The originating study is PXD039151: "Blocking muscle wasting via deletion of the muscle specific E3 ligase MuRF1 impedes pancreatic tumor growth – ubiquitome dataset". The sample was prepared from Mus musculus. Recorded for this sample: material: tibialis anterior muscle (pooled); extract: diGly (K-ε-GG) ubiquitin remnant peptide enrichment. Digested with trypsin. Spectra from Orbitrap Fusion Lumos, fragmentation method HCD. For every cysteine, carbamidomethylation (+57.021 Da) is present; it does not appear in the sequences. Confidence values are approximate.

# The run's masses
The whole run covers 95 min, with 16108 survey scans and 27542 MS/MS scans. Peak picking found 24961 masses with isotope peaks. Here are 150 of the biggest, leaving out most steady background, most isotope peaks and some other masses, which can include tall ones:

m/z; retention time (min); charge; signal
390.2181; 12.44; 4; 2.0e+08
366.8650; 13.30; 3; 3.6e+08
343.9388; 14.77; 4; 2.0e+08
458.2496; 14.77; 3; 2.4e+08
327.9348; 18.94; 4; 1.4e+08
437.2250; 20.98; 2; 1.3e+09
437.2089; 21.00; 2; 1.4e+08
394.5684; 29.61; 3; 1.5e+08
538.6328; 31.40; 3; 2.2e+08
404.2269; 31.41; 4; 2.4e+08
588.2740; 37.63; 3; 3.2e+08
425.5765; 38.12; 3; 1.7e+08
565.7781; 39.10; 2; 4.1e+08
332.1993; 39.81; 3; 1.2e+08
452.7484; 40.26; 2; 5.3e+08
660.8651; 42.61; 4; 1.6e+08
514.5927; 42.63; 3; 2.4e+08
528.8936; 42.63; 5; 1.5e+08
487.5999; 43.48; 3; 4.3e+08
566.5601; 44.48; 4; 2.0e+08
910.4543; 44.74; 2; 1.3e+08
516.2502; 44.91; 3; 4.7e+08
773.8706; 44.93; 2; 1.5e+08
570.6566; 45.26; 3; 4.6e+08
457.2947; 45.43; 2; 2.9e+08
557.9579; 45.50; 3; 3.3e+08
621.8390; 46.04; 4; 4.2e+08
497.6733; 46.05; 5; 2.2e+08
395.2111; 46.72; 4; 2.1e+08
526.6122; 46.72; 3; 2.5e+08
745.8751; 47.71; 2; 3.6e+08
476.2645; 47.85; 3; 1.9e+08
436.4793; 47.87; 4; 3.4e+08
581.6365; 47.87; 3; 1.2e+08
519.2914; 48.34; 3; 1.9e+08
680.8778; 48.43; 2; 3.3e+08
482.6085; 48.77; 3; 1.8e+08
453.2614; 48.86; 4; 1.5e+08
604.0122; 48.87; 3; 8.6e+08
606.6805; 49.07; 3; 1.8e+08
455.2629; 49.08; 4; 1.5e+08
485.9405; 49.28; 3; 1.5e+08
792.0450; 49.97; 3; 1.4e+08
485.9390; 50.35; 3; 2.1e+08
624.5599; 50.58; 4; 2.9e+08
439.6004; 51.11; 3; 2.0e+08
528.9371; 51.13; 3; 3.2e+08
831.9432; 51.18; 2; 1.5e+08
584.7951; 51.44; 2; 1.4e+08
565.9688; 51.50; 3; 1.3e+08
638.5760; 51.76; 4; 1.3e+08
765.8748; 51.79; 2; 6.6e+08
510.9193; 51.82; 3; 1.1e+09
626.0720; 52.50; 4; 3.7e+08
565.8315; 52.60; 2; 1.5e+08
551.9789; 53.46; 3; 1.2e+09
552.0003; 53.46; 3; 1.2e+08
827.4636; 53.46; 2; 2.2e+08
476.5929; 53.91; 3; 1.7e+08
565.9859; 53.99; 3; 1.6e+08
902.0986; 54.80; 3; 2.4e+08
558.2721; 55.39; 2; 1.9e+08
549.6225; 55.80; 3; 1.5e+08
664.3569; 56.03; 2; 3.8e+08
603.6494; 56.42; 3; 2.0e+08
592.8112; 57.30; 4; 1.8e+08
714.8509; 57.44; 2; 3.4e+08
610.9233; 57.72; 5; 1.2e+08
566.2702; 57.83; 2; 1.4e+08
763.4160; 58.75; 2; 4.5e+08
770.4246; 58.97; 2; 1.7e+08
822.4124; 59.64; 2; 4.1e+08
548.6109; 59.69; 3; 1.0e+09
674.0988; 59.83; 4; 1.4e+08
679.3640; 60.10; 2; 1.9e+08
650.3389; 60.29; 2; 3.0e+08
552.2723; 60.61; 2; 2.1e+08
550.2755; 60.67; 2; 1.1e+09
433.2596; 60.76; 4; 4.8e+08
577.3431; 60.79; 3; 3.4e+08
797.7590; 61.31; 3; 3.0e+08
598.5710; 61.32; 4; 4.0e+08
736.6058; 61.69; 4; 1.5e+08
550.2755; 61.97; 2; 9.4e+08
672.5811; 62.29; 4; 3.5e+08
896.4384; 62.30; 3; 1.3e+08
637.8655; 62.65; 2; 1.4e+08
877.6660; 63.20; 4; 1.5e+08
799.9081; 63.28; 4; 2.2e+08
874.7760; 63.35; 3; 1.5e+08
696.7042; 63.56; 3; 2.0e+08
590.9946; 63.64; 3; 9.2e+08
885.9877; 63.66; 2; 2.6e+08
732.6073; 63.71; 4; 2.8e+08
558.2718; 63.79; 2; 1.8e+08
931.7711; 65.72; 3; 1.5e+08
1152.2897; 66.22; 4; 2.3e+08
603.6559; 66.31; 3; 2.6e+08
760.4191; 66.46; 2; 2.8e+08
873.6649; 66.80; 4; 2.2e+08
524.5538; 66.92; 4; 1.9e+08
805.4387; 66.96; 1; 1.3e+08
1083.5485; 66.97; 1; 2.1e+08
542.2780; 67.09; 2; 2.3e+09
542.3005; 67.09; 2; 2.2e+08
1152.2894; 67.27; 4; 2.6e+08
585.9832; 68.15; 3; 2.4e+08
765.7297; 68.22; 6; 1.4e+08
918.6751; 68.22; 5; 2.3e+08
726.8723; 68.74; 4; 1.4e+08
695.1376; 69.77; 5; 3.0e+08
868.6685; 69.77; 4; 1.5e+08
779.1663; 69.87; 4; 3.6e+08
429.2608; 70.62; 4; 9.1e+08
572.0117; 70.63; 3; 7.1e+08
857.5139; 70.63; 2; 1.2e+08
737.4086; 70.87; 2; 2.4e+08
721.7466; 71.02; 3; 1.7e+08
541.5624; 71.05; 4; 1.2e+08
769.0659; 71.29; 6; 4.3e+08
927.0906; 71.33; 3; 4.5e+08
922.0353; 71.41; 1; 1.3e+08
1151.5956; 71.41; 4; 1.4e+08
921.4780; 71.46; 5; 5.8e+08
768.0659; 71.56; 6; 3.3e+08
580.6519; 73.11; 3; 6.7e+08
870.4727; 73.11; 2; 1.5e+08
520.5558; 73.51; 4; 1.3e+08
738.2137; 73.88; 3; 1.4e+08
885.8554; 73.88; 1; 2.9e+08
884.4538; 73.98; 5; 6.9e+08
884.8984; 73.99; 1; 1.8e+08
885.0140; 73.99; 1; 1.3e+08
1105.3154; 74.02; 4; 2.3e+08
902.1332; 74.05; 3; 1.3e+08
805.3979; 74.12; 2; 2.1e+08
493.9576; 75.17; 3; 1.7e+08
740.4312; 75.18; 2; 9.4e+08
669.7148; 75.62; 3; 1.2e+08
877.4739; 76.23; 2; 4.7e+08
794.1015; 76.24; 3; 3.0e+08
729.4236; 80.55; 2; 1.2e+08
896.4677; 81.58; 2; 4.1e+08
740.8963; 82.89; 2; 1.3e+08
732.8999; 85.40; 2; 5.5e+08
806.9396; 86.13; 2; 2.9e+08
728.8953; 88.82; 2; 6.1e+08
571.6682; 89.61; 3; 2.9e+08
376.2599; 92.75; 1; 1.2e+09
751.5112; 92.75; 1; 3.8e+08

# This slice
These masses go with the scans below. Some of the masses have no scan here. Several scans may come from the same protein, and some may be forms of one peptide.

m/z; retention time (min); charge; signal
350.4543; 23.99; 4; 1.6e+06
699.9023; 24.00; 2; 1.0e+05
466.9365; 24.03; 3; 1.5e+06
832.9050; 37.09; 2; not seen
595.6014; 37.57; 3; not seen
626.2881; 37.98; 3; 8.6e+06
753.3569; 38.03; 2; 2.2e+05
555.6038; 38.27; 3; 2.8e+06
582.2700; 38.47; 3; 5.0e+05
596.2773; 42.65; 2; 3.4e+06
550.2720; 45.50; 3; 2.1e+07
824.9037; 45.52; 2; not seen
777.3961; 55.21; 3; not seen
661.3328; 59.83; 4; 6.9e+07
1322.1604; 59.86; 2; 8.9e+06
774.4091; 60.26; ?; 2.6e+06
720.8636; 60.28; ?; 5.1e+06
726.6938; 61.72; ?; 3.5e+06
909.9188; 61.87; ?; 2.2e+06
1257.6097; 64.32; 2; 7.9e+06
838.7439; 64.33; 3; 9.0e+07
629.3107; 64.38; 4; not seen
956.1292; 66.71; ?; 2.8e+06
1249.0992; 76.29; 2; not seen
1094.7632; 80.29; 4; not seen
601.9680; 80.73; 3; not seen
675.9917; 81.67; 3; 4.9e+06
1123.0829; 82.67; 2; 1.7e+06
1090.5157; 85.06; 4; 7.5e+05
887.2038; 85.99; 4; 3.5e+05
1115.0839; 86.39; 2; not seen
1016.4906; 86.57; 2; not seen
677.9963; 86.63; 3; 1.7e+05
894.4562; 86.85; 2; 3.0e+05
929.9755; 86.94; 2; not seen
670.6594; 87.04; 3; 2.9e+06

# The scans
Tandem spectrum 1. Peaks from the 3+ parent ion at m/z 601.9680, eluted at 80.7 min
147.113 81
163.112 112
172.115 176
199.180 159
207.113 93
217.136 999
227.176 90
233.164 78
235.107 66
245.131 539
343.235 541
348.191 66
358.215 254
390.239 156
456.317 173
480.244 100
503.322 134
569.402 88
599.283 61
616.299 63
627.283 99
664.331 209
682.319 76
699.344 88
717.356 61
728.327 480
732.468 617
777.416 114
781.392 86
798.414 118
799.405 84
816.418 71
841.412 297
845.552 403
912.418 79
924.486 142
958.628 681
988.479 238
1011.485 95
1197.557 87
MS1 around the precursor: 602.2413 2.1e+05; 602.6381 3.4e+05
Suggested sequence: SGPINFTVFLTM(ox)FGEK
Match confidence: secure
Protein: Myosin regulatory light chain 11 (Myl11, P97457)
Annotation: 147.11 = y1 +K, 480.24 = y4 +FGE, 627.28 = y5 +M(ox), 728.33 = y6 +T, 841.41 = y7 +L, 988.48 = y8 +F, 717.36 = b7, 816.42 = b8 +V, 664.33 = y6-CH4SO, 777.42 = y7-CH4SO, 924.49 = y8-CH4SO, 599.28 = b6-NH3, 699.34 = b7-H2O, 798.41 = b8-H2O, 799.41 = b8-NH3, 348.19 = int. FTV

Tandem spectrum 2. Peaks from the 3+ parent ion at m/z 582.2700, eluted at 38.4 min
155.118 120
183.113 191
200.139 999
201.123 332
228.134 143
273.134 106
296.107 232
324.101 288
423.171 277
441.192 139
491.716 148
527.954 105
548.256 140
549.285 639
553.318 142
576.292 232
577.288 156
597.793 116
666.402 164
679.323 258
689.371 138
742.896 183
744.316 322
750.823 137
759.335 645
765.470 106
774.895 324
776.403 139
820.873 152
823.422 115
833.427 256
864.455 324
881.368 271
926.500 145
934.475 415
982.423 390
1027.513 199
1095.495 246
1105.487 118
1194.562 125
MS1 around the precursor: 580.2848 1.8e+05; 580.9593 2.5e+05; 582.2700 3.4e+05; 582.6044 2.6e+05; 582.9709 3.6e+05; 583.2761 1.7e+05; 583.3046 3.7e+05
Suggested sequence: NICYVITHGDAKD(-h2o)QE
Match confidence: outside chance
Other candidates: NICYVITHGD(-h2o)AKDQE (outside chance); NICYVITHGDAKDQE(-h2o) (outside chance)
Protein: Myosin regulatory light chain 11 (Myl11, P97457)
Annotation under the best match: 744.32 = y7, 881.37 = y8 +H, 441.19 = y8²⁺, 982.42 = y9 +T, 491.72 = y9²⁺, 1095.50 = y10 +I, 548.26 = y10²⁺, 1194.56 = y11 +V, 597.79 = y11²⁺, 679.32 = y12²⁺ +Y, 759.34 = y13²⁺ +C, 228.13 = b2 +NI, 750.82 = y13-NH3²⁺, 200.14 = a2, 296.11 = int. CY-CO, 324.10 = int. CY, 423.17 = int. CYV

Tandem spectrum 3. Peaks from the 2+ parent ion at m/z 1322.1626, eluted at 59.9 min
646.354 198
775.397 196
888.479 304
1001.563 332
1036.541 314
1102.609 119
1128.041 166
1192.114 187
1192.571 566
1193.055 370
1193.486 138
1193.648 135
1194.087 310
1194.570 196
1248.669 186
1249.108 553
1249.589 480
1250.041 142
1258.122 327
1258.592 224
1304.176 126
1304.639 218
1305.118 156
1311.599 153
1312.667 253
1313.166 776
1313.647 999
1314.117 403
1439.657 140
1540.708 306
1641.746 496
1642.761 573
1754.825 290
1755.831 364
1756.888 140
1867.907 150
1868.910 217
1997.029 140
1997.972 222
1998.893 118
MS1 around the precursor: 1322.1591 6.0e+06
Suggested sequence: KQFLEELLTTQCDRFSQEEIK via the M+1 peak
Match confidence: probable
Protein: Myosin regulatory light chain 11 (Myl11, P97457)
Annotation: 1036.54 = y8, 1311.60 = y10 +CD, 1439.66 = y11 +Q, 1540.71 = y12 +T, 1641.75 = y13 +T, 1754.83 = y14 +L, 1867.91 = y15 +L, 646.35 = b5, 775.40 = b6 +E, 888.48 = b7 +L, 1001.56 = b8 +L, 1102.61 = b9 +T, 1249.11 = y20-NH3²⁺, 1642.76 = y13 M+1, 1755.83 = y14 M+1, 1868.91 = y15 M+1

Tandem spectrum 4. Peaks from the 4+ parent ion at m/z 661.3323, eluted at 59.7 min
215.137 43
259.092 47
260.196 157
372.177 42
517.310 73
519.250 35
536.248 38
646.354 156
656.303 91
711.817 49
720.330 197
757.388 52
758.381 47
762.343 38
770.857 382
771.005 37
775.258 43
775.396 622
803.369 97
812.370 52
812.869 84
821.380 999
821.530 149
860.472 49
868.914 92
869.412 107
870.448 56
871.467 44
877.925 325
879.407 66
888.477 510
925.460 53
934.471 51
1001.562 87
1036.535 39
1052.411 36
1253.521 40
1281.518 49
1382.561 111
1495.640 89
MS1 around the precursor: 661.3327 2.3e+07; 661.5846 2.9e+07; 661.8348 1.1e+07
Suggested sequence: KQFLEELLTTQCDRFSQEEIK
Match confidence: secure
Protein: Myosin regulatory light chain 11 (Myl11, P97457)
Annotation: 260.20 = y2 +IK, 1036.54 = y8, 656.30 = y10²⁺ +CD, 720.33 = y11²⁺ +Q, 770.86 = y12²⁺ +T, 821.38 = y13²⁺ +T, 877.93 = y14²⁺ +L, 934.47 = y15²⁺ +L, 517.31 = b4, 646.35 = b5 +E, 775.40 = b6 +E, 888.48 = b7 +L, 1001.56 = b8 +L, 711.82 = y11-NH3²⁺, 762.34 = y12-NH3²⁺, 812.37 = y13-H2O²⁺, 812.87 = y13-NH3²⁺, 868.91 = y14-H2O²⁺, 869.41 = y14-NH3²⁺, 925.46 = y15-H2O²⁺, 757.39 = b6-H2O, 758.38 = b6-NH3, 871.47 = b7-NH3, 215.14 = int. LT, 259.09 = int. EE, 372.18 = int. LEE

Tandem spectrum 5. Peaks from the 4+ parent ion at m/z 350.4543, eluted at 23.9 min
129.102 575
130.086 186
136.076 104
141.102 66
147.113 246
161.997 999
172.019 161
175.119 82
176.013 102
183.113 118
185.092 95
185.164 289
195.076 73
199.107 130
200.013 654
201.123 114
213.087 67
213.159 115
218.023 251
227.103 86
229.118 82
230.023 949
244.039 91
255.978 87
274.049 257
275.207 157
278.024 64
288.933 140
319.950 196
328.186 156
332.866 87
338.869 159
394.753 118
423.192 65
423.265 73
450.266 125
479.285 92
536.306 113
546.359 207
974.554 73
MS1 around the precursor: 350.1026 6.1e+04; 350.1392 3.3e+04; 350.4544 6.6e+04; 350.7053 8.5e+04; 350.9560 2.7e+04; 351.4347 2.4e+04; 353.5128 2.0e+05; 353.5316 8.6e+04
Suggested sequence: VLDPEGK(gg)GTIKK
Match confidence: secure
Protein: Myosin regulatory light chain 11 (Myl11, P97457)
Annotation: 147.11 = y1 +K, 275.21 = y2 +K, 546.36 = y5 +GTI, 394.75 = y6²⁺ +K(gg), 423.27 = y7²⁺ +G, 974.55 = y8 +E, 536.31 = y9²⁺ +P, 213.16 = b2 +VL, 328.19 = b3 +D, 129.10 = y1-H2O, 130.09 = y1-NH3, 185.16 = a2

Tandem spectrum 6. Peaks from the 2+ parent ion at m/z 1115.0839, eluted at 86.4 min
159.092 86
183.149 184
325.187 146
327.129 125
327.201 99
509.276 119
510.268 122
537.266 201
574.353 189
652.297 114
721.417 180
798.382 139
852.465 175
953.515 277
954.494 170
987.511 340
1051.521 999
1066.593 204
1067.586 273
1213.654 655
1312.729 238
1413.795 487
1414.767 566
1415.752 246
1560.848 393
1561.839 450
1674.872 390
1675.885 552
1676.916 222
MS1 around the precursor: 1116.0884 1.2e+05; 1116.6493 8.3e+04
Suggested sequence: EASGPINFTVFLTMFGEKLK
Match confidence: secure
Protein: Myosin regulatory light chain 11 (Myl11, P97457)
Annotation: 574.35 = y5, 721.42 = y6 +F, 852.47 = y7 +M, 953.52 = y8 +T, 1066.59 = y9 +L, 1213.65 = y10 +F, 1312.73 = y11 +V, 1413.80 = y12 +T, 1560.85 = y13 +F, 1674.87 = y14 +N, 327.13 = b4-H2O, 537.27 = b6-H2O, 652.30 = b7-NH3, 798.38 = b8-H2O, 325.19 = int. PIN, 1561.84 = y13 M+1, 1675.89 = y14 M+1

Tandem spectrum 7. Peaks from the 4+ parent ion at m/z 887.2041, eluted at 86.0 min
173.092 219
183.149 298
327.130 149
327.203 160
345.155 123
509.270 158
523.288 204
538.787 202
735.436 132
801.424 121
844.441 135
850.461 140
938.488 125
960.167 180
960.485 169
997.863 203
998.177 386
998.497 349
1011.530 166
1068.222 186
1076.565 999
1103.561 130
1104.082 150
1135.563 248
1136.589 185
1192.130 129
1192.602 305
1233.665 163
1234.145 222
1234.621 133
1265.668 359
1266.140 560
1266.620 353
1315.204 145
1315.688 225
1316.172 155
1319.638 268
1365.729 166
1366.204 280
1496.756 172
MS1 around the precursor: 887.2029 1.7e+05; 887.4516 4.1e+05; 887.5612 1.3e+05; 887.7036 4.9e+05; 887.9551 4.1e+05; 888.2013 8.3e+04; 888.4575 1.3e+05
Suggested sequence: EASGPINFTVFLTM(ox)FGEKLKGADPEDVITGAFK
Match confidence: probable
Protein: Myosin regulatory light chain 11 (Myl11, P97457)
Annotation: 523.29 = y5, 735.44 = y7 +VI, 850.46 = y8 +D, 1076.57 = y10 +PE, 538.79 = y10²⁺, 1319.64 = y13 +GAD, 1011.53 = y19²⁺, 1135.56 = y21²⁺ +TM(ox), 1192.13 = y22²⁺ +L, 1265.67 = y23²⁺ +F, 1315.20 = y24²⁺ +V, 1365.73 = y25²⁺ +T, 997.86 = y27³⁺ +NF, 327.13 = b4-H2O, 998.50 = b10-H2O, 173.09 = a2

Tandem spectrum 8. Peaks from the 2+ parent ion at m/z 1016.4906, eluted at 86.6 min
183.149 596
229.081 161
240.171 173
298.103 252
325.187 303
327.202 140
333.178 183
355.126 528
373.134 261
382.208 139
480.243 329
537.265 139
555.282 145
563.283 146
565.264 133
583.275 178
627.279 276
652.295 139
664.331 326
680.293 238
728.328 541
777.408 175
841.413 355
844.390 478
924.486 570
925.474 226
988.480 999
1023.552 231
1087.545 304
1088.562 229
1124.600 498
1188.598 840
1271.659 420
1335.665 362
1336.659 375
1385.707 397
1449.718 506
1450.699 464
Against scan 1, the neutral mass is about 228.08 Da heavier. Recurring here: scan 1's y4, y5, y6, y7 and y8.
Suggested sequence: (fo)-EASGPINFTVFLTM(ox)FGEK
Match confidence: probable
Protein: Myosin regulatory light chain 11 (Myl11, P97457)
Annotation: 333.18 = y3 +GEK, 480.24 = y4 +F, 627.28 = y5 +M(ox), 728.33 = y6 +T, 841.41 = y7 +L, 988.48 = y8 +F, 1087.55 = y9 +V, 1188.60 = y10 +T, 1335.67 = y11 +F, 1449.72 = y12 +N, 229.08 = b2 +(fo)-EA, 373.13 = b4 +SG, 583.28 = b6 +PI, 844.39 = b8 +NF, 563.28 = y5-CH4SO, 664.33 = y6-CH4SO, 777.41 = y7-CH4SO, 924.49 = y8-CH4SO, 1023.55 = y9-CH4SO, 1124.60 = y10-CH4SO, 1271.66 = y11-CH4SO, 1385.71 = y12-CH4SO, 298.10 = b3-H2O, 355.13 = b4-H2O, 565.26 = b6-H2O, 680.29 = b7-NH3, 325.19 = int. PIN, 382.21 = int. GPIN, 1336.66 = y11 M+1

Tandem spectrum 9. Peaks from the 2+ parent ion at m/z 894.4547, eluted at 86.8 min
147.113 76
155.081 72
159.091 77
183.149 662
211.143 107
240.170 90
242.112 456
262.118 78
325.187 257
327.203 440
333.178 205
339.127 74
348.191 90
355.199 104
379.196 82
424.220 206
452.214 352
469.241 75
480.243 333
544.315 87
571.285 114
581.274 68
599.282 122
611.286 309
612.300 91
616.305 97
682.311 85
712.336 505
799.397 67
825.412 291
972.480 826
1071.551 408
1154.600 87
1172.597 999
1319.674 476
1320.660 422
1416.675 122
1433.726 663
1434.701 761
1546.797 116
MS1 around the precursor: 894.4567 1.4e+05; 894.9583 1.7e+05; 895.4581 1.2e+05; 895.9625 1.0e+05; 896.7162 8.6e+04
Against scan 1, the neutral mass is about 15.99 Da lighter. The peaks in common include scan 1's y1 and y4. Moved by the same mass: scan 1's y5 to 611.29, y6 to 712.34, y7 to 825.41, y8 to 972.48.
Suggested sequence: SGPINFTVFLTMFGEK
Match confidence: secure
Protein: Myosin regulatory light chain 11 (Myl11, P97457)
Annotation: 147.11 = y1 +K, 333.18 = y3 +GE, 480.24 = y4 +F, 611.29 = y5 +M, 712.34 = y6 +T, 825.41 = y7 +L, 972.48 = y8 +F, 1071.55 = y9 +V, 1172.60 = y10 +T, 1319.67 = y11 +F, 1433.73 = y12 +N, 1546.80 = y13 +I, 242.11 = b3 +SGP, 355.20 = b4 +I, 469.24 = b5 +N, 616.31 = b6 +F, 1154.60 = y10-H2O, 1416.68 = y12-NH3, 452.21 = b5-NH3, 599.28 = b6-NH3, 799.40 = b8-NH3, 327.20 = a4, 155.08 = int. GP, 183.15 = int. PI-CO, 211.14 = int. PI, 262.12 = int. NF, 325.19 = int. PIN, 348.19 = int. FTV

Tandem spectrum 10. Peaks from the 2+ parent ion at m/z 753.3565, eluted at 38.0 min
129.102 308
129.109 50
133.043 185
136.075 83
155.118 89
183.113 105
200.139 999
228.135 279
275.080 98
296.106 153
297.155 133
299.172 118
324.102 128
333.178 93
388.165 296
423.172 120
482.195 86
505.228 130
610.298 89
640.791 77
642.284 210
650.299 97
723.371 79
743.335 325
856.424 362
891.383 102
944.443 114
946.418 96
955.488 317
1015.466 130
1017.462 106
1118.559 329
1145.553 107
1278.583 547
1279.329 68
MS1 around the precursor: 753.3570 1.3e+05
Suggested sequence: NICYVITHGDAKD
Match confidence: secure
Protein: Myosin regulatory light chain 11 (Myl11, P97457)
Annotation: 333.18 = y3 +AKD, 505.23 = y5 +GD, 642.28 = y6 +H, 743.34 = y7 +T, 856.42 = y8 +I, 955.49 = y9 +V, 1118.56 = y10 +Y, 1278.58 = y11 +C, 228.14 = b2 +NI, 388.17 = b3 +C, 650.30 = b5 +YV, 200.14 = a2, 296.11 = int. CY-CO, 324.10 = int. CY, 423.17 = int. CYV, 133.04 = imm. C(cam), 136.08 = imm. Y

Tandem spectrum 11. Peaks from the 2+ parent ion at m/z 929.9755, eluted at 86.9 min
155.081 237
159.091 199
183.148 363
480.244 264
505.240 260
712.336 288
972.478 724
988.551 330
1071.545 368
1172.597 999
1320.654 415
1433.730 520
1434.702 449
Relative to scan 9, this peptide measures about 71.04 Da heavier. The peaks in common include scan 9's y4, y6, y8, y9, y10 and y12.
Suggested sequence: ASGPINFTVFLTMFGEK
Match confidence: probable
Protein: Myosin regulatory light chain 11 (Myl11, P97457)
Annotation: 480.24 = y4, 712.34 = y6 +TM, 972.48 = y8 +FL, 1071.55 = y9 +V, 1172.60 = y10 +T, 1433.73 = y12 +NF, 155.08 = int. GP

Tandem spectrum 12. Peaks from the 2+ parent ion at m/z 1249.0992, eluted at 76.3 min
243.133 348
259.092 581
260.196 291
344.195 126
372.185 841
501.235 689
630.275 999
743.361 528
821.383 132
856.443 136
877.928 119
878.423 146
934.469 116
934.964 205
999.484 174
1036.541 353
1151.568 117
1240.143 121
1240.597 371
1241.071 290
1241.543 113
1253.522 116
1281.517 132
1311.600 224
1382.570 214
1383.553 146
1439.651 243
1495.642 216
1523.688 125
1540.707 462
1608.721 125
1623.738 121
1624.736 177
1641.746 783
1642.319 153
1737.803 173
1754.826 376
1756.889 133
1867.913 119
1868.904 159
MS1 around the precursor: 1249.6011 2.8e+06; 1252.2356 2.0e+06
Relative to scan 4, the neutral mass is about 145.12 Da lighter. The peaks in common include that scan's y2, y8, y13²⁺, y14²⁺ and y15²⁺. Moved by the same mass: scan 4's b4 to 372.19 (b3 here), b5 to 501.24 (b4 here), b6 to 630.28 (b5 here), b7 to 743.36 (b6 here), b8 to 856.44 (b7 here).
Suggested sequence: (pyro)-QFLEELLTTQCDRFSQEEIK
Match confidence: secure
Protein: Myosin regulatory light chain 11 (Myl11, P97457)
Annotation: 260.20 = y2 +IK, 1036.54 = y8, 1151.57 = y9 +D, 1311.60 = y10 +C, 1439.65 = y11 +Q, 1540.71 = y12 +T, 1641.75 = y13 +T, 821.38 = y13²⁺, 1754.83 = y14 +L, 877.93 = y14²⁺, 1867.91 = y15 +L, 934.47 = y15²⁺, 372.19 = b3 +(pyro)-QFL, 501.24 = b4 +E, 630.28 = b5 +E, 743.36 = b6 +L, 856.44 = b7 +L, 1523.69 = y12-NH3, 1623.74 = y13-H2O, 1624.74 = y13-NH3, 1737.80 = y14-NH3, 344.20 = a3, 1240.60 = precursor-NH3²⁺, 243.13 = int. LE, 259.09 = int. EE, 878.42 = y14²⁺ M+1, 934.96 = y15²⁺ M+1, 1868.90 = y15 M+1

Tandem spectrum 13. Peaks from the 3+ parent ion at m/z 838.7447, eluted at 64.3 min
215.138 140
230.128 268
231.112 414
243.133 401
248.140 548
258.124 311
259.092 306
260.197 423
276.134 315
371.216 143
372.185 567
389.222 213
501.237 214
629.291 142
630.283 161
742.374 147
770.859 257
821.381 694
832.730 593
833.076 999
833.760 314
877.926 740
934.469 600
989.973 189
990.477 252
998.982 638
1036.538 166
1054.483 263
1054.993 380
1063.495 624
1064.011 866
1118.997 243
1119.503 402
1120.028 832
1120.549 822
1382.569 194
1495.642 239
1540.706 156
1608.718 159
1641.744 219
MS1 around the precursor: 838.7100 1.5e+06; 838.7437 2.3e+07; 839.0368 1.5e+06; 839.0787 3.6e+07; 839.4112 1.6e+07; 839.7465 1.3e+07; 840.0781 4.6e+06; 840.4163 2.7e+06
Against scan 12, the neutral mass is about 17.03 Da heavier. Recurring here: that scan's y2, y8, y12, y13, y13²⁺, y14²⁺ and y15²⁺. Shifted by that mass: that scan's b3 to 389.22.
Suggested sequence: QFLEELLTTQCDRFSQEEIK
Match confidence: secure
Protein: Myosin regulatory light chain 11 (Myl11, P97457)
Annotation: 260.20 = y2 +IK, 1036.54 = y8, 1540.71 = y12, 770.86 = y12²⁺, 1641.74 = y13 +T, 821.38 = y13²⁺, 877.93 = y14²⁺ +L, 934.47 = y15²⁺ +L, 1120.03 = y18²⁺ +LEE, 276.13 = b2 +QF, 389.22 = b3 +L, 998.98 = b16²⁺, 1063.50 = b17²⁺ +E, 258.12 = b2-H2O, 372.19 = b3-NH3, 501.24 = b4-NH3, 629.29 = b5-H2O, 630.28 = b5-NH3, 742.37 = b6-H2O, 989.97 = b16-H2O²⁺, 990.48 = b16-NH3²⁺, 1054.48 = b17-H2O²⁺, 1054.99 = b17-NH3²⁺, 1119.00 = b18-H2O²⁺, 1119.50 = b18-NH3²⁺, 248.14 = a2, 832.73 = precursor-H2O³⁺, 833.08 = precursor-NH3³⁺, 215.14 = int. LT, 243.13 = int. LE, 259.09 = int. EE

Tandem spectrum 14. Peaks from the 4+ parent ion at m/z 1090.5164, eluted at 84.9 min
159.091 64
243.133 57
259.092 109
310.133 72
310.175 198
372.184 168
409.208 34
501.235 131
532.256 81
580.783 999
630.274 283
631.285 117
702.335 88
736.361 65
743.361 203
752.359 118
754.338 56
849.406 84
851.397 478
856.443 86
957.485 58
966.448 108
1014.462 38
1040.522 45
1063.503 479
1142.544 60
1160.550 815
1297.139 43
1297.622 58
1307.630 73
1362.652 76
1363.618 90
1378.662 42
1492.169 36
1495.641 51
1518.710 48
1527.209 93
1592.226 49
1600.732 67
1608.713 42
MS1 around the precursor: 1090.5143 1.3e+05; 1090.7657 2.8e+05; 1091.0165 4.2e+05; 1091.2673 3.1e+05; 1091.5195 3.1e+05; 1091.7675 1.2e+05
Relative to scan 12, this peptide measures about 1861.85 Da heavier. The peaks in common include scan 12's b4, b5, b6 and b7.
Suggested sequence: (pyro)-QFLEELLTTQCDRFSQEEIKNMWAAFPPDVGGNVDYK
Match confidence: probable
Protein: Myosin regulatory light chain 11 (Myl11, P97457)
Annotation: 310.18 = y2 +YK, 752.36 = y7, 966.45 = y9 +DV, 1063.50 = y10 +P, 532.26 = y10²⁺, 1160.55 = y11 +P, 580.78 = y11²⁺, 1307.63 = y12 +F, 1378.66 = y13 +A, 501.24 = b4, 630.27 = b5 +E, 743.36 = b6 +L, 856.44 = b7 +L, 957.49 = b8 +T, 1362.65 = b22²⁺, 1142.54 = y11-H2O, 1040.52 = b9-H2O, 1600.73 = b13-NH3, 243.13 = int. LE, 259.09 = int. EE, 409.21 = int. PPDV, 159.09 = imm. W

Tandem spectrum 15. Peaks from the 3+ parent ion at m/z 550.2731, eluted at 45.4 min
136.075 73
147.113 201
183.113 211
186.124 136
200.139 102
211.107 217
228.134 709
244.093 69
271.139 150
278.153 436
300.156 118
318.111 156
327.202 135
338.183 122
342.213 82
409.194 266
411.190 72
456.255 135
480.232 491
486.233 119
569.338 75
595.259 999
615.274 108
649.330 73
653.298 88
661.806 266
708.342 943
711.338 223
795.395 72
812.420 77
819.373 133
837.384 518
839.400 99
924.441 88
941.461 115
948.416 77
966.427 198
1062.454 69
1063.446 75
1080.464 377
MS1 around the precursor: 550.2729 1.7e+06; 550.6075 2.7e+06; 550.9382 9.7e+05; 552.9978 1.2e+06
Suggested sequence: LNVK(gg)NEELDAMMK
Match confidence: secure
Protein: Myosin regulatory light chain 11 (Myl11, P97457)
Annotation: 147.11 = y1 +K, 278.15 = y2 +M, 409.19 = y3 +M, 480.23 = y4 +A, 595.26 = y5 +D, 708.34 = y6 +L, 837.38 = y7 +E, 966.43 = y8 +E, 1080.46 = y9 +N, 661.81 = y10²⁺ +K(gg), 711.34 = y11²⁺ +V, 228.13 = b2 +LN, 327.20 = b3 +V, 569.34 = b4 +K(gg), 812.42 = b6 +NE, 941.46 = b7 +E, 819.37 = y7-H2O, 948.42 = y8-H2O, 1062.45 = y9-H2O, 1063.45 = y9-NH3, 653.30 = y10-NH3²⁺, 211.11 = b2-NH3, 795.40 = b6-NH3, 924.44 = b7-NH3, 200.14 = a2, 244.09 = int. NE, 300.16 = int. LDA, 318.11 = int. DAM, 342.21 = int. VK(gg), 456.26 = int. NVK(gg), 486.23 = int. K(gg)NE, 615.27 = int. K(gg)NEE

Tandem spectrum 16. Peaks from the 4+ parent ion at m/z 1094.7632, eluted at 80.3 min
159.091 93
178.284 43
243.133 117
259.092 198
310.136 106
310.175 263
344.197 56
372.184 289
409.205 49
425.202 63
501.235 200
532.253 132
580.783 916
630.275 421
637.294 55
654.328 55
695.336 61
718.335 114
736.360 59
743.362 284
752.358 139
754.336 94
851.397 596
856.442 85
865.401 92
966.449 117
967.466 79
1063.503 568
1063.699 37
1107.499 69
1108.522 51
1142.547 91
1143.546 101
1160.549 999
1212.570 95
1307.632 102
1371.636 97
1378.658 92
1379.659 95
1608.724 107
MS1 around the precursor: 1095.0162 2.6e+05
Against scan 14, the neutral mass is about 16.99 Da heavier. Recurring here: that scan's y7, y9, y10, y10²⁺, y11, y11²⁺, y12 and y13.
Suggested sequence: QFLEELLTTQCDRFSQEEIKNMWAAFPPDVGGNVDYK
Match confidence: probable
Protein: Myosin regulatory light chain 11 (Myl11, P97457)
Annotation: 310.18 = y2 +YK, 425.20 = y3 +D, 695.34 = y6 +GNV, 752.36 = y7 +G, 966.45 = y9 +DV, 1063.50 = y10 +P, 532.25 = y10²⁺, 1160.55 = y11 +P, 580.78 = y11²⁺, 1307.63 = y12 +F, 654.33 = y12²⁺, 1378.66 = y13 +A, 1371.64 = y24²⁺, 1142.55 = y11-H2O, 1143.55 = y11-NH3, 501.24 = b4-NH3, 630.28 = b5-NH3, 743.36 = b6-NH3, 856.44 = b7-NH3, 243.13 = int. LE, 259.09 = int. EE, 310.14 = int. PPD, 409.21 = int. PPDV, 159.09 = imm. W, 1379.66 = y13 M+1

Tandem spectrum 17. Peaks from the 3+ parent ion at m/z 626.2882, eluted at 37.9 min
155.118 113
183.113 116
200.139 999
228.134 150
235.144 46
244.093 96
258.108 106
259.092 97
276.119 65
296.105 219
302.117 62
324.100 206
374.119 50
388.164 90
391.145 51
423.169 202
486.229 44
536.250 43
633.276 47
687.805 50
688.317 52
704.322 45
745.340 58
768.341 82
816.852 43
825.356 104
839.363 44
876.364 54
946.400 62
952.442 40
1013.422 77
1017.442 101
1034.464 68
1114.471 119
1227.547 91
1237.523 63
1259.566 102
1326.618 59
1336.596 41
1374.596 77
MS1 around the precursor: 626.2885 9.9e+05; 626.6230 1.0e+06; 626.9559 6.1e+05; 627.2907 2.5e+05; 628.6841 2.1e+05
Against scan 10, the neutral mass is about 371.14 Da heavier. The peaks in common include that scan's b2 and b3. Moved by the same mass: that scan's y3 to 704.32 (y5 here), y5 to 876.36 (y7 here), y6 to 1013.42 (y8 here), y7 to 1114.47 (y9 here), y8 to 1227.55 (y10 here).
Suggested sequence: NICYVITHGDAK(gg)DQE
Match confidence: secure
Protein: Myosin regulatory light chain 11 (Myl11, P97457)
Annotation: 276.12 = y2 +QE, 391.15 = y3 +D, 633.28 = y4 +K(gg), 704.32 = y5 +A, 876.36 = y7 +GD, 1013.42 = y8 +H, 1114.47 = y9 +T, 1227.55 = y10 +I, 1326.62 = y11 +V, 745.34 = y12²⁺ +Y, 825.36 = y13²⁺ +C, 228.13 = b2 +NI, 388.16 = b3 +C, 258.11 = y2-H2O, 259.09 = y2-NH3, 374.12 = y3-NH3, 816.85 = y13-NH3²⁺, 200.14 = a2, 244.09 = int. DQ, 296.11 = int. CY-CO, 324.10 = int. CY, 423.17 = int. CYV, 486.23 = int. K(gg)DQ, 536.25 = int. ICYV

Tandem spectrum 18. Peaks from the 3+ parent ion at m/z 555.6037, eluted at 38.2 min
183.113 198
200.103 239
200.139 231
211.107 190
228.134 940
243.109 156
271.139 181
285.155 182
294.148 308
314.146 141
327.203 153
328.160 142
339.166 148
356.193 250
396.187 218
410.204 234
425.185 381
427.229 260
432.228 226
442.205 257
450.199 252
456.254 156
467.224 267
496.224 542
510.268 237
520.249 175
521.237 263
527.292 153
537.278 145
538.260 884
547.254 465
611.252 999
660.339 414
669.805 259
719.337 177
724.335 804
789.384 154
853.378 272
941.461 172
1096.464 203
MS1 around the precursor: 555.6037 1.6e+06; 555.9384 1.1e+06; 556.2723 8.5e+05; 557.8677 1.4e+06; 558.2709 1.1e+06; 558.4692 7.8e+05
Compared with scan 15, this peptide measures about 15.99 Da heavier. The peaks in common include scan 15's b2, b3 and b7. Shifted by that mass: scan 15's y2 to 294.15, y3 to 425.19, y4 to 496.22, y5 to 611.25, y6 to 724.34.
Suggested sequence: LNVK(gg)NEELDAMM(ox)K
Match confidence: probable
Protein: Myosin regulatory light chain 11 (Myl11, P97457)
Annotation: 294.15 = y2 +M(ox)K, 425.19 = y3 +M, 496.22 = y4 +A, 611.25 = y5 +D, 724.34 = y6 +L, 853.38 = y7 +E, 1096.46 = y9 +NE, 669.81 = y10²⁺ +K(gg), 719.34 = y11²⁺ +V, 228.13 = b2 +LN, 327.20 = b3 +V, 941.46 = b7, 432.23 = y4-CH4SO, 547.25 = y5-CH4SO, 660.34 = y6-CH4SO, 789.38 = y7-CH4SO, 211.11 = b2-NH3, 200.14 = a2, 456.25 = int. NVK(gg)

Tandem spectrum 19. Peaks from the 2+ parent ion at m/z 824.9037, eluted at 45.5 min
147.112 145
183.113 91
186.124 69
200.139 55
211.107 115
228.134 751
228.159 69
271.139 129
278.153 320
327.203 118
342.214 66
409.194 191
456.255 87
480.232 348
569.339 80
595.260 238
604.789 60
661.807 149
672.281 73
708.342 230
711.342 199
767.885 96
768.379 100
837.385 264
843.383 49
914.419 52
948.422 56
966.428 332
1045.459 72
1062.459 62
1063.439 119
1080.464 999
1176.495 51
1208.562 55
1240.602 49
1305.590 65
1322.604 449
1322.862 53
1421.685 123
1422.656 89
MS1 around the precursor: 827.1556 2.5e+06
Same neutral mass as scan 15, in a different charge state and at about the same time. Recurring here: that scan's y4, y5, y6, y7, y8, y9, y10²⁺ and y11²⁺.
Suggested sequence: LNVK(gg)NEELDAMMK
Match confidence: secure
Protein: Myosin regulatory light chain 11 (Myl11, P97457)
Annotation: 147.11 = y1 +K, 278.15 = y2 +M, 409.19 = y3 +M, 480.23 = y4 +A, 595.26 = y5 +D, 708.34 = y6 +L, 837.39 = y7 +E, 966.43 = y8 +E, 1080.46 = y9 +N, 1322.60 = y10 +K(gg), 661.81 = y10²⁺, 1421.69 = y11 +V, 711.34 = y11²⁺, 228.13 = b2 +LN, 327.20 = b3 +V, 569.34 = b4 +K(gg), 948.42 = y8-H2O, 1062.46 = y9-H2O, 1063.44 = y9-NH3, 1305.59 = y10-NH3, 211.11 = b2-NH3, 200.14 = a2, 342.21 = int. VK(gg), 456.26 = int. NVK(gg)

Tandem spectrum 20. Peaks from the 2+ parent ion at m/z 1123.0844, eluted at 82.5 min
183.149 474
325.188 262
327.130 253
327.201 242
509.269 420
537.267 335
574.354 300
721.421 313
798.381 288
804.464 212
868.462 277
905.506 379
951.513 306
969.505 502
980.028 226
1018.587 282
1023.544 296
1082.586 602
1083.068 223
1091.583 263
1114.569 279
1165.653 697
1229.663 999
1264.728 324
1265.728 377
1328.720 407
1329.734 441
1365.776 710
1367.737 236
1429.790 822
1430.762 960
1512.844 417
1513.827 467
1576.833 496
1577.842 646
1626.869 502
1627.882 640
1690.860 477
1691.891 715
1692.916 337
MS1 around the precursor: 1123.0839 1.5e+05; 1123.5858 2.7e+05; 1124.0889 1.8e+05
Compared with scan 6, this peptide measures about 16.00 Da heavier. Recurring here: scan 6's y5 and y6. Moved by the same mass: scan 6's y7 to 868.46, y8 to 969.51, y9 to 1082.59, y10 to 1229.66, y11 to 1328.72.
Suggested sequence: EASGPINFTVFLTM(ox)FGEKLK
Match confidence: secure
Protein: Myosin regulatory light chain 11 (Myl11, P97457)
Annotation: 574.35 = y5, 721.42 = y6 +F, 868.46 = y7 +M(ox), 969.51 = y8 +T, 1082.59 = y9 +L, 1229.66 = y10 +F, 1328.72 = y11 +V, 1429.79 = y12 +T, 1576.83 = y13 +F, 1690.86 = y14 +N, 804.46 = y7-CH4SO, 905.51 = y8-CH4SO, 951.51 = y8-H2O, 1018.59 = y9-CH4SO, 1165.65 = y10-CH4SO, 1264.73 = y11-CH4SO, 1365.78 = y12-CH4SO, 1512.84 = y13-CH4SO, 327.13 = b4-H2O, 537.27 = b6-H2O, 798.38 = b8-H2O, 1114.57 = precursor-NH3²⁺, 325.19 = int. PIN, 1265.73 = y11-CH4SO M+1, 1329.73 = y11 M+1, 1577.84 = y13 M+1

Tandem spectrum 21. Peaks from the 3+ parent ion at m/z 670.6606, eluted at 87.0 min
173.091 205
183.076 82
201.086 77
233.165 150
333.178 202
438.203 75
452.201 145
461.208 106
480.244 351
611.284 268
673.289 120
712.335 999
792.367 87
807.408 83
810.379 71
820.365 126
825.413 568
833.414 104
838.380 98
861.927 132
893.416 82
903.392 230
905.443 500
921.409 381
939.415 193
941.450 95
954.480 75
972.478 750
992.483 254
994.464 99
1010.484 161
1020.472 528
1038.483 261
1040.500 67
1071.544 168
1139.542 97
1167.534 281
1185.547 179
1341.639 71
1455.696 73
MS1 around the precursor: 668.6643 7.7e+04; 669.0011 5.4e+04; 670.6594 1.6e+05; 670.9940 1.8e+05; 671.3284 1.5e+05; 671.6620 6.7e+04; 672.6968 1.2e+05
Suggested sequence: none found

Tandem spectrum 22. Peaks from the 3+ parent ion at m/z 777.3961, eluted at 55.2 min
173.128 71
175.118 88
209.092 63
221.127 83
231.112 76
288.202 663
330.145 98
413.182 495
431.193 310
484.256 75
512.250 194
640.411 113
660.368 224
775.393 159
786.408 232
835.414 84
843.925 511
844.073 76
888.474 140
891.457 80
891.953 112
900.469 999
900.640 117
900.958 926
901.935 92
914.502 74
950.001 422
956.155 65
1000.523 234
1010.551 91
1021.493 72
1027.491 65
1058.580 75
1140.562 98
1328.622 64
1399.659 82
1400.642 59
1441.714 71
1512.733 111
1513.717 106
Suggested sequence: unknown

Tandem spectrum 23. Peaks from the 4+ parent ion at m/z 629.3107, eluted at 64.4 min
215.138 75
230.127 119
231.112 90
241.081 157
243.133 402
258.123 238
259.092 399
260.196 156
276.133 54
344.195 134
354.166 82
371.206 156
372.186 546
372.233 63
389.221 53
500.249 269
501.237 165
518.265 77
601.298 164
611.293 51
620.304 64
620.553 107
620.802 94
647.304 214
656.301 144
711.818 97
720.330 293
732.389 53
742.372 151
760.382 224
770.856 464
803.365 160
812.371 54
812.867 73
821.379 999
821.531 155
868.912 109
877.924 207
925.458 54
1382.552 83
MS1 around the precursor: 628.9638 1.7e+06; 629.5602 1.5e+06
Same neutral mass as scan 13, in a different charge state and at about the same time. Recurring here: scan 13's b2, b3, y2, y12²⁺, y13²⁺ and y14²⁺.
Suggested sequence: QFLEELLTTQCDRFSQEEIK
Match confidence: secure
Protein: Myosin regulatory light chain 11 (Myl11, P97457)
Annotation: 260.20 = y2 +IK, 656.30 = y10²⁺, 720.33 = y11²⁺ +Q, 770.86 = y12²⁺ +T, 821.38 = y13²⁺ +T, 877.92 = y14²⁺ +L, 276.13 = b2 +QF, 389.22 = b3 +L, 518.27 = b4 +E, 647.30 = b5 +E, 760.38 = b6 +L, 711.82 = y11-NH3²⁺, 812.37 = y13-H2O²⁺, 812.87 = y13-NH3²⁺, 868.91 = y14-H2O²⁺, 925.46 = y15-H2O²⁺, 258.12 = b2-H2O, 371.21 = b3-H2O, 372.19 = b3-NH3, 500.25 = b4-H2O, 501.24 = b4-NH3, 742.37 = b6-H2O, 732.39 = a6, 215.14 = int. LT, 241.08 = int. EE-H2O, 243.13 = int. LE, 259.09 = int. EE

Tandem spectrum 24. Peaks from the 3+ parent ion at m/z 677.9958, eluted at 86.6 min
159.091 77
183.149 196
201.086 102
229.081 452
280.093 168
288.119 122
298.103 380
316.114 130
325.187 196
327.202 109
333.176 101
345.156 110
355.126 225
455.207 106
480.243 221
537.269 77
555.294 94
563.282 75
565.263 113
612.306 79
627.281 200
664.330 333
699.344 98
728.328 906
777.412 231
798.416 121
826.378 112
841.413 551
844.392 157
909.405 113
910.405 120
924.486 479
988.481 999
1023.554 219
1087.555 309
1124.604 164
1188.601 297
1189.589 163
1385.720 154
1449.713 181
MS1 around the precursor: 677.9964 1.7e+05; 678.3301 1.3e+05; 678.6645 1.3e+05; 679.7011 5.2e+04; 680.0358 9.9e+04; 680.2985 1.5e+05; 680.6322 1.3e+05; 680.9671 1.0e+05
Same neutral mass as scan 8, in a different charge state and at about the same time. The peaks in common include that scan's y4, y5, y6, y7, y8, y9, y10 and y12.
Suggested sequence: (fo)-EASGPINFTVFLTM(ox)FGEK
Match confidence: probable
Protein: Myosin regulatory light chain 11 (Myl11, P97457)
Annotation: 333.18 = y3 +GEK, 480.24 = y4 +F, 627.28 = y5 +M(ox), 728.33 = y6 +T, 841.41 = y7 +L, 988.48 = y8 +F, 1087.56 = y9 +V, 1188.60 = y10 +T, 1449.71 = y12 +NF, 229.08 = b2 +(fo)-EA, 316.11 = b3 +S, 844.39 = b8, 563.28 = y5-CH4SO, 664.33 = y6-CH4SO, 777.41 = y7-CH4SO, 924.49 = y8-CH4SO, 1023.55 = y9-CH4SO, 1124.60 = y10-CH4SO, 298.10 = b3-H2O, 355.13 = b4-H2O, 565.26 = b6-H2O, 826.38 = b8-H2O, 201.09 = a2, 288.12 = a3, 325.19 = int. PIN

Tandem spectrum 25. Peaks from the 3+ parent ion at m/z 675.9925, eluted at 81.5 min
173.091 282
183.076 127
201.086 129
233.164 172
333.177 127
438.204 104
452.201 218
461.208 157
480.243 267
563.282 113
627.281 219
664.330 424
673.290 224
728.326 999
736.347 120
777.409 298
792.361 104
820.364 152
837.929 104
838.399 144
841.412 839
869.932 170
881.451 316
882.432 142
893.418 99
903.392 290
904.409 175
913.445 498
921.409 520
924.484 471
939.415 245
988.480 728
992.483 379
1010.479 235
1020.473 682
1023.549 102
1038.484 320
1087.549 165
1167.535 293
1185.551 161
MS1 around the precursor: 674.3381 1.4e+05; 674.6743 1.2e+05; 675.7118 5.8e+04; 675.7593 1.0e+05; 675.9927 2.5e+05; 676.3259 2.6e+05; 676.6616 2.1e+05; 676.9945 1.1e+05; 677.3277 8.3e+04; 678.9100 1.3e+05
Suggested sequence: no peptide assigned

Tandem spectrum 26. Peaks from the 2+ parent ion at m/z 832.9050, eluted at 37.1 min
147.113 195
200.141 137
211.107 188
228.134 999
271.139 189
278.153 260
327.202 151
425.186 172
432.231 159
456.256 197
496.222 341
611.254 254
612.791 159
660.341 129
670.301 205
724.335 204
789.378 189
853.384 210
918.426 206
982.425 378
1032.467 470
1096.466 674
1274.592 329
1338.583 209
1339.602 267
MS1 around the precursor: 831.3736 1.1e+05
Same neutral mass as scan 18, at another charge. A modification may sit on another residue here, which would move the fragments between the two sites. Recurring here: that scan's b2, b3, y3, y4, y5, y6, y7 and y9.
Suggested sequence: LNVK(gg)NEELDAM(ox)MK
Match confidence: probable
Other candidates: LNVK(gg)NEELDAMM(ox)K (outside chance)
Protein: Myosin regulatory light chain 11 (Myl11, P97457)
Annotation under the best match: 147.11 = y1 +K, 278.15 = y2 +M, 425.19 = y3 +M(ox), 496.22 = y4 +A, 611.25 = y5 +D, 724.34 = y6 +L, 853.38 = y7 +E, 982.43 = y8 +E, 1096.47 = y9 +N, 1338.58 = y10 +K(gg), 228.13 = b2 +LN, 327.20 = b3 +V, 432.23 = y4-CH4SO, 660.34 = y6-CH4SO, 789.38 = y7-CH4SO, 918.43 = y8-CH4SO, 1032.47 = y9-CH4SO, 211.11 = b2-NH3, 200.14 = a2, 456.26 = int. NVK(gg)

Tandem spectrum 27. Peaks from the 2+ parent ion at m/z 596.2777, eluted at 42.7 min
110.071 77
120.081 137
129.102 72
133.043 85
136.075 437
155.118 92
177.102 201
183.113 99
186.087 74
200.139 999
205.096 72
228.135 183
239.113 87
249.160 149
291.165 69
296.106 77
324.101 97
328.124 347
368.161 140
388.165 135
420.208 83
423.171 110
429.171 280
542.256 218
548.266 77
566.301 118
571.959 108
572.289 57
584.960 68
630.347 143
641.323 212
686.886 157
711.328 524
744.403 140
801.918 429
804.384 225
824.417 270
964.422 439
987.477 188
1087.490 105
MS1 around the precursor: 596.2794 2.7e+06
Against scan 10, this peptide measures about 314.16 Da lighter. The peaks in common include that scan's b2 and b3. Shifted by that mass: scan 10's y6 to 328.12 (y3 here), y7 to 429.17 (y4 here), y8 to 542.26 (y5 here), y9 to 641.32 (y6 here), y10 to 804.38 (y7 here).
Suggested sequence: NICYVITHGD
Match confidence: secure
Protein: Myosin regulatory light chain 11 (Myl11, P97457)
Annotation: 328.12 = y3 +HGD, 429.17 = y4 +T, 542.26 = y5 +I, 641.32 = y6 +V, 804.38 = y7 +Y, 964.42 = y8 +C, 228.14 = b2 +NI, 388.17 = b3 +C, 200.14 = a2, 239.11 = int. TH, 296.11 = int. CY-CO, 324.10 = int. CY, 423.17 = int. CYV, 110.07 = imm. H, 133.04 = imm. C(cam), 136.08 = imm. Y

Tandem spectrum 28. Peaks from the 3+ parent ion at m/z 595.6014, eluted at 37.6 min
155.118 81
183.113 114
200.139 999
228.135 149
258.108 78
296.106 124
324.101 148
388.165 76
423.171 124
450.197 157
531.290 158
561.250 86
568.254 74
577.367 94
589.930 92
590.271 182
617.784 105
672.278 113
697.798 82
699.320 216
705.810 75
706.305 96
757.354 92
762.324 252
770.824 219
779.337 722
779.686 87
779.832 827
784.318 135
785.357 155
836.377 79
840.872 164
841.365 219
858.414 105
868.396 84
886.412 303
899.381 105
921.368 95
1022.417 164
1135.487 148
Suggested sequence: not identified

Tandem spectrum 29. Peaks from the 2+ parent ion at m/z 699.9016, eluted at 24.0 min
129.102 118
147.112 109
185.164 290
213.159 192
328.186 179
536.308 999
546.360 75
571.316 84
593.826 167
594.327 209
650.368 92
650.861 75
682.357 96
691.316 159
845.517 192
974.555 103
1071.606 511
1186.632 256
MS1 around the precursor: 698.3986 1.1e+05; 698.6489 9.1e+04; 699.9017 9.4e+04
Same neutral mass as scan 5, in a different charge state and at about the same time. Recurring here: that scan's b2, b3, y1, y5, y8 and y9²⁺.
Suggested sequence: VLDPEGK(gg)GTIKK
Match confidence: probable
Protein: Myosin regulatory light chain 11 (Myl11, P97457)
Annotation: 147.11 = y1 +K, 546.36 = y5, 845.52 = y7 +GK(gg), 974.56 = y8 +E, 1071.61 = y9 +P, 536.31 = y9²⁺, 1186.63 = y10 +D, 593.83 = y10²⁺, 650.37 = y11²⁺ +L, 213.16 = b2 +VL, 328.19 = b3 +D, 129.10 = y1-H2O, 185.16 = a2, 594.33 = y10²⁺ M+1

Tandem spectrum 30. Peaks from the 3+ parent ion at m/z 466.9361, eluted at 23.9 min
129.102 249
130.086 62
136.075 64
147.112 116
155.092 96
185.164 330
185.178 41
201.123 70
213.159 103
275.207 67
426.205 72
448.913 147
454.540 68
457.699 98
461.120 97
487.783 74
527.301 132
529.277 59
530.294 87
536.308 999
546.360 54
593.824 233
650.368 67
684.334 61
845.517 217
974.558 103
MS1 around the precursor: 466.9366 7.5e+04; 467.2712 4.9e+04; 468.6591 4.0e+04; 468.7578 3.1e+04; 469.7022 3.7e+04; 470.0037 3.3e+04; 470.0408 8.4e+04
Same neutral mass as scan 5, at another charge and at about the same time. The peaks in common include scan 5's b2, y1, y2, y5, y8 and y9²⁺.
Suggested sequence: VLDPEGK(gg)GTIKK
Match confidence: secure
Protein: Myosin regulatory light chain 11 (Myl11, P97457)
Annotation: 147.11 = y1 +K, 275.21 = y2 +K, 546.36 = y5 +GTI, 845.52 = y7 +GK(gg), 974.56 = y8 +E, 487.78 = y8²⁺, 536.31 = y9²⁺ +P, 593.82 = y10²⁺ +D, 650.37 = y11²⁺ +L, 213.16 = b2 +VL, 129.10 = y1-H2O, 130.09 = y1-NH3, 527.30 = y9-H2O²⁺, 185.16 = a2

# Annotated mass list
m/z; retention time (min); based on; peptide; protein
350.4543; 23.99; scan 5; VLDPEGK(gg)GTIKK; Myl11
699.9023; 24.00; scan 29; VLDPEGK(gg)GTIKK; Myl11
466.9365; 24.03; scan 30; VLDPEGK(gg)GTIKK; Myl11
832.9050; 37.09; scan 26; LNVK(gg)NEELDAM(ox)MK (site uncertain); Myl11
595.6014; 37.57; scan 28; no label; -
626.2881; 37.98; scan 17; NICYVITHGDAK(gg)DQE; Myl11
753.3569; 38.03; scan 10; NICYVITHGDAKD; Myl11
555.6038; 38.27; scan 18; LNVK(gg)NEELDAMM(ox)K; Myl11
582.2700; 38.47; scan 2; NICYVITHGDAKD(-h2o)QE (site uncertain); Myl11
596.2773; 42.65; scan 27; NICYVITHGD; Myl11
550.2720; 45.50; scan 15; LNVK(gg)NEELDAMMK; Myl11
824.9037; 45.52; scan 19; LNVK(gg)NEELDAMMK; Myl11
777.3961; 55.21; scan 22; no label; -
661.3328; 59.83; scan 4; KQFLEELLTTQCDRFSQEEIK; Myl11
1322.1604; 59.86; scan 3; KQFLEELLTTQCDRFSQEEIK via the M+1 peak; Myl11
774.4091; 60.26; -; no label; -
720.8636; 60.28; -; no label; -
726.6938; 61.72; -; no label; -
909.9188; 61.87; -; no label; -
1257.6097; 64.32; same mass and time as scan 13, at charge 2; QFLEELLTTQCDRFSQEEIK; Myl11
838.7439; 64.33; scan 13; QFLEELLTTQCDRFSQEEIK; Myl11
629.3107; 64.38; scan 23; QFLEELLTTQCDRFSQEEIK; Myl11
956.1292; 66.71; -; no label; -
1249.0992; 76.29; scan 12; (pyro)-QFLEELLTTQCDRFSQEEIK; Myl11
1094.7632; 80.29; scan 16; QFLEELLTTQCDRFSQEEIKNMWAAFPPDVGGNVDYK; Myl11
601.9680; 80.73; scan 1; SGPINFTVFLTM(ox)FGEK; Myl11
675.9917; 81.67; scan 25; no label; -
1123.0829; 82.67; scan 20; EASGPINFTVFLTM(ox)FGEKLK; Myl11
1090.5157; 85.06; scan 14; (pyro)-QFLEELLTTQCDRFSQEEIKNMWAAFPPDVGGNVDYK; Myl11
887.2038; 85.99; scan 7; EASGPINFTVFLTM(ox)FGEKLKGADPEDVITGAFK; Myl11
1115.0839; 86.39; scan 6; EASGPINFTVFLTMFGEKLK; Myl11
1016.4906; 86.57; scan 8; (fo)-EASGPINFTVFLTM(ox)FGEK; Myl11
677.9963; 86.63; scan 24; (fo)-EASGPINFTVFLTM(ox)FGEK; Myl11
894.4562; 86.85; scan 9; SGPINFTVFLTMFGEK; Myl11
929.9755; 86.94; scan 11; ASGPINFTVFLTMFGEK; Myl11
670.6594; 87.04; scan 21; no label; -

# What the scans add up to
- Scans 1, 2, 3, 4, 5, 6, 7, 8, 9, 10, 11, 12, 13, 14, 15, 16, 17, 18, 19, 20, 23, 24, 26, 27, 29 and 30: 13 peptides of Myosin regulatory light chain 11 (Myl11, P97457). These scans cover residues 60-169 of its 169 residues.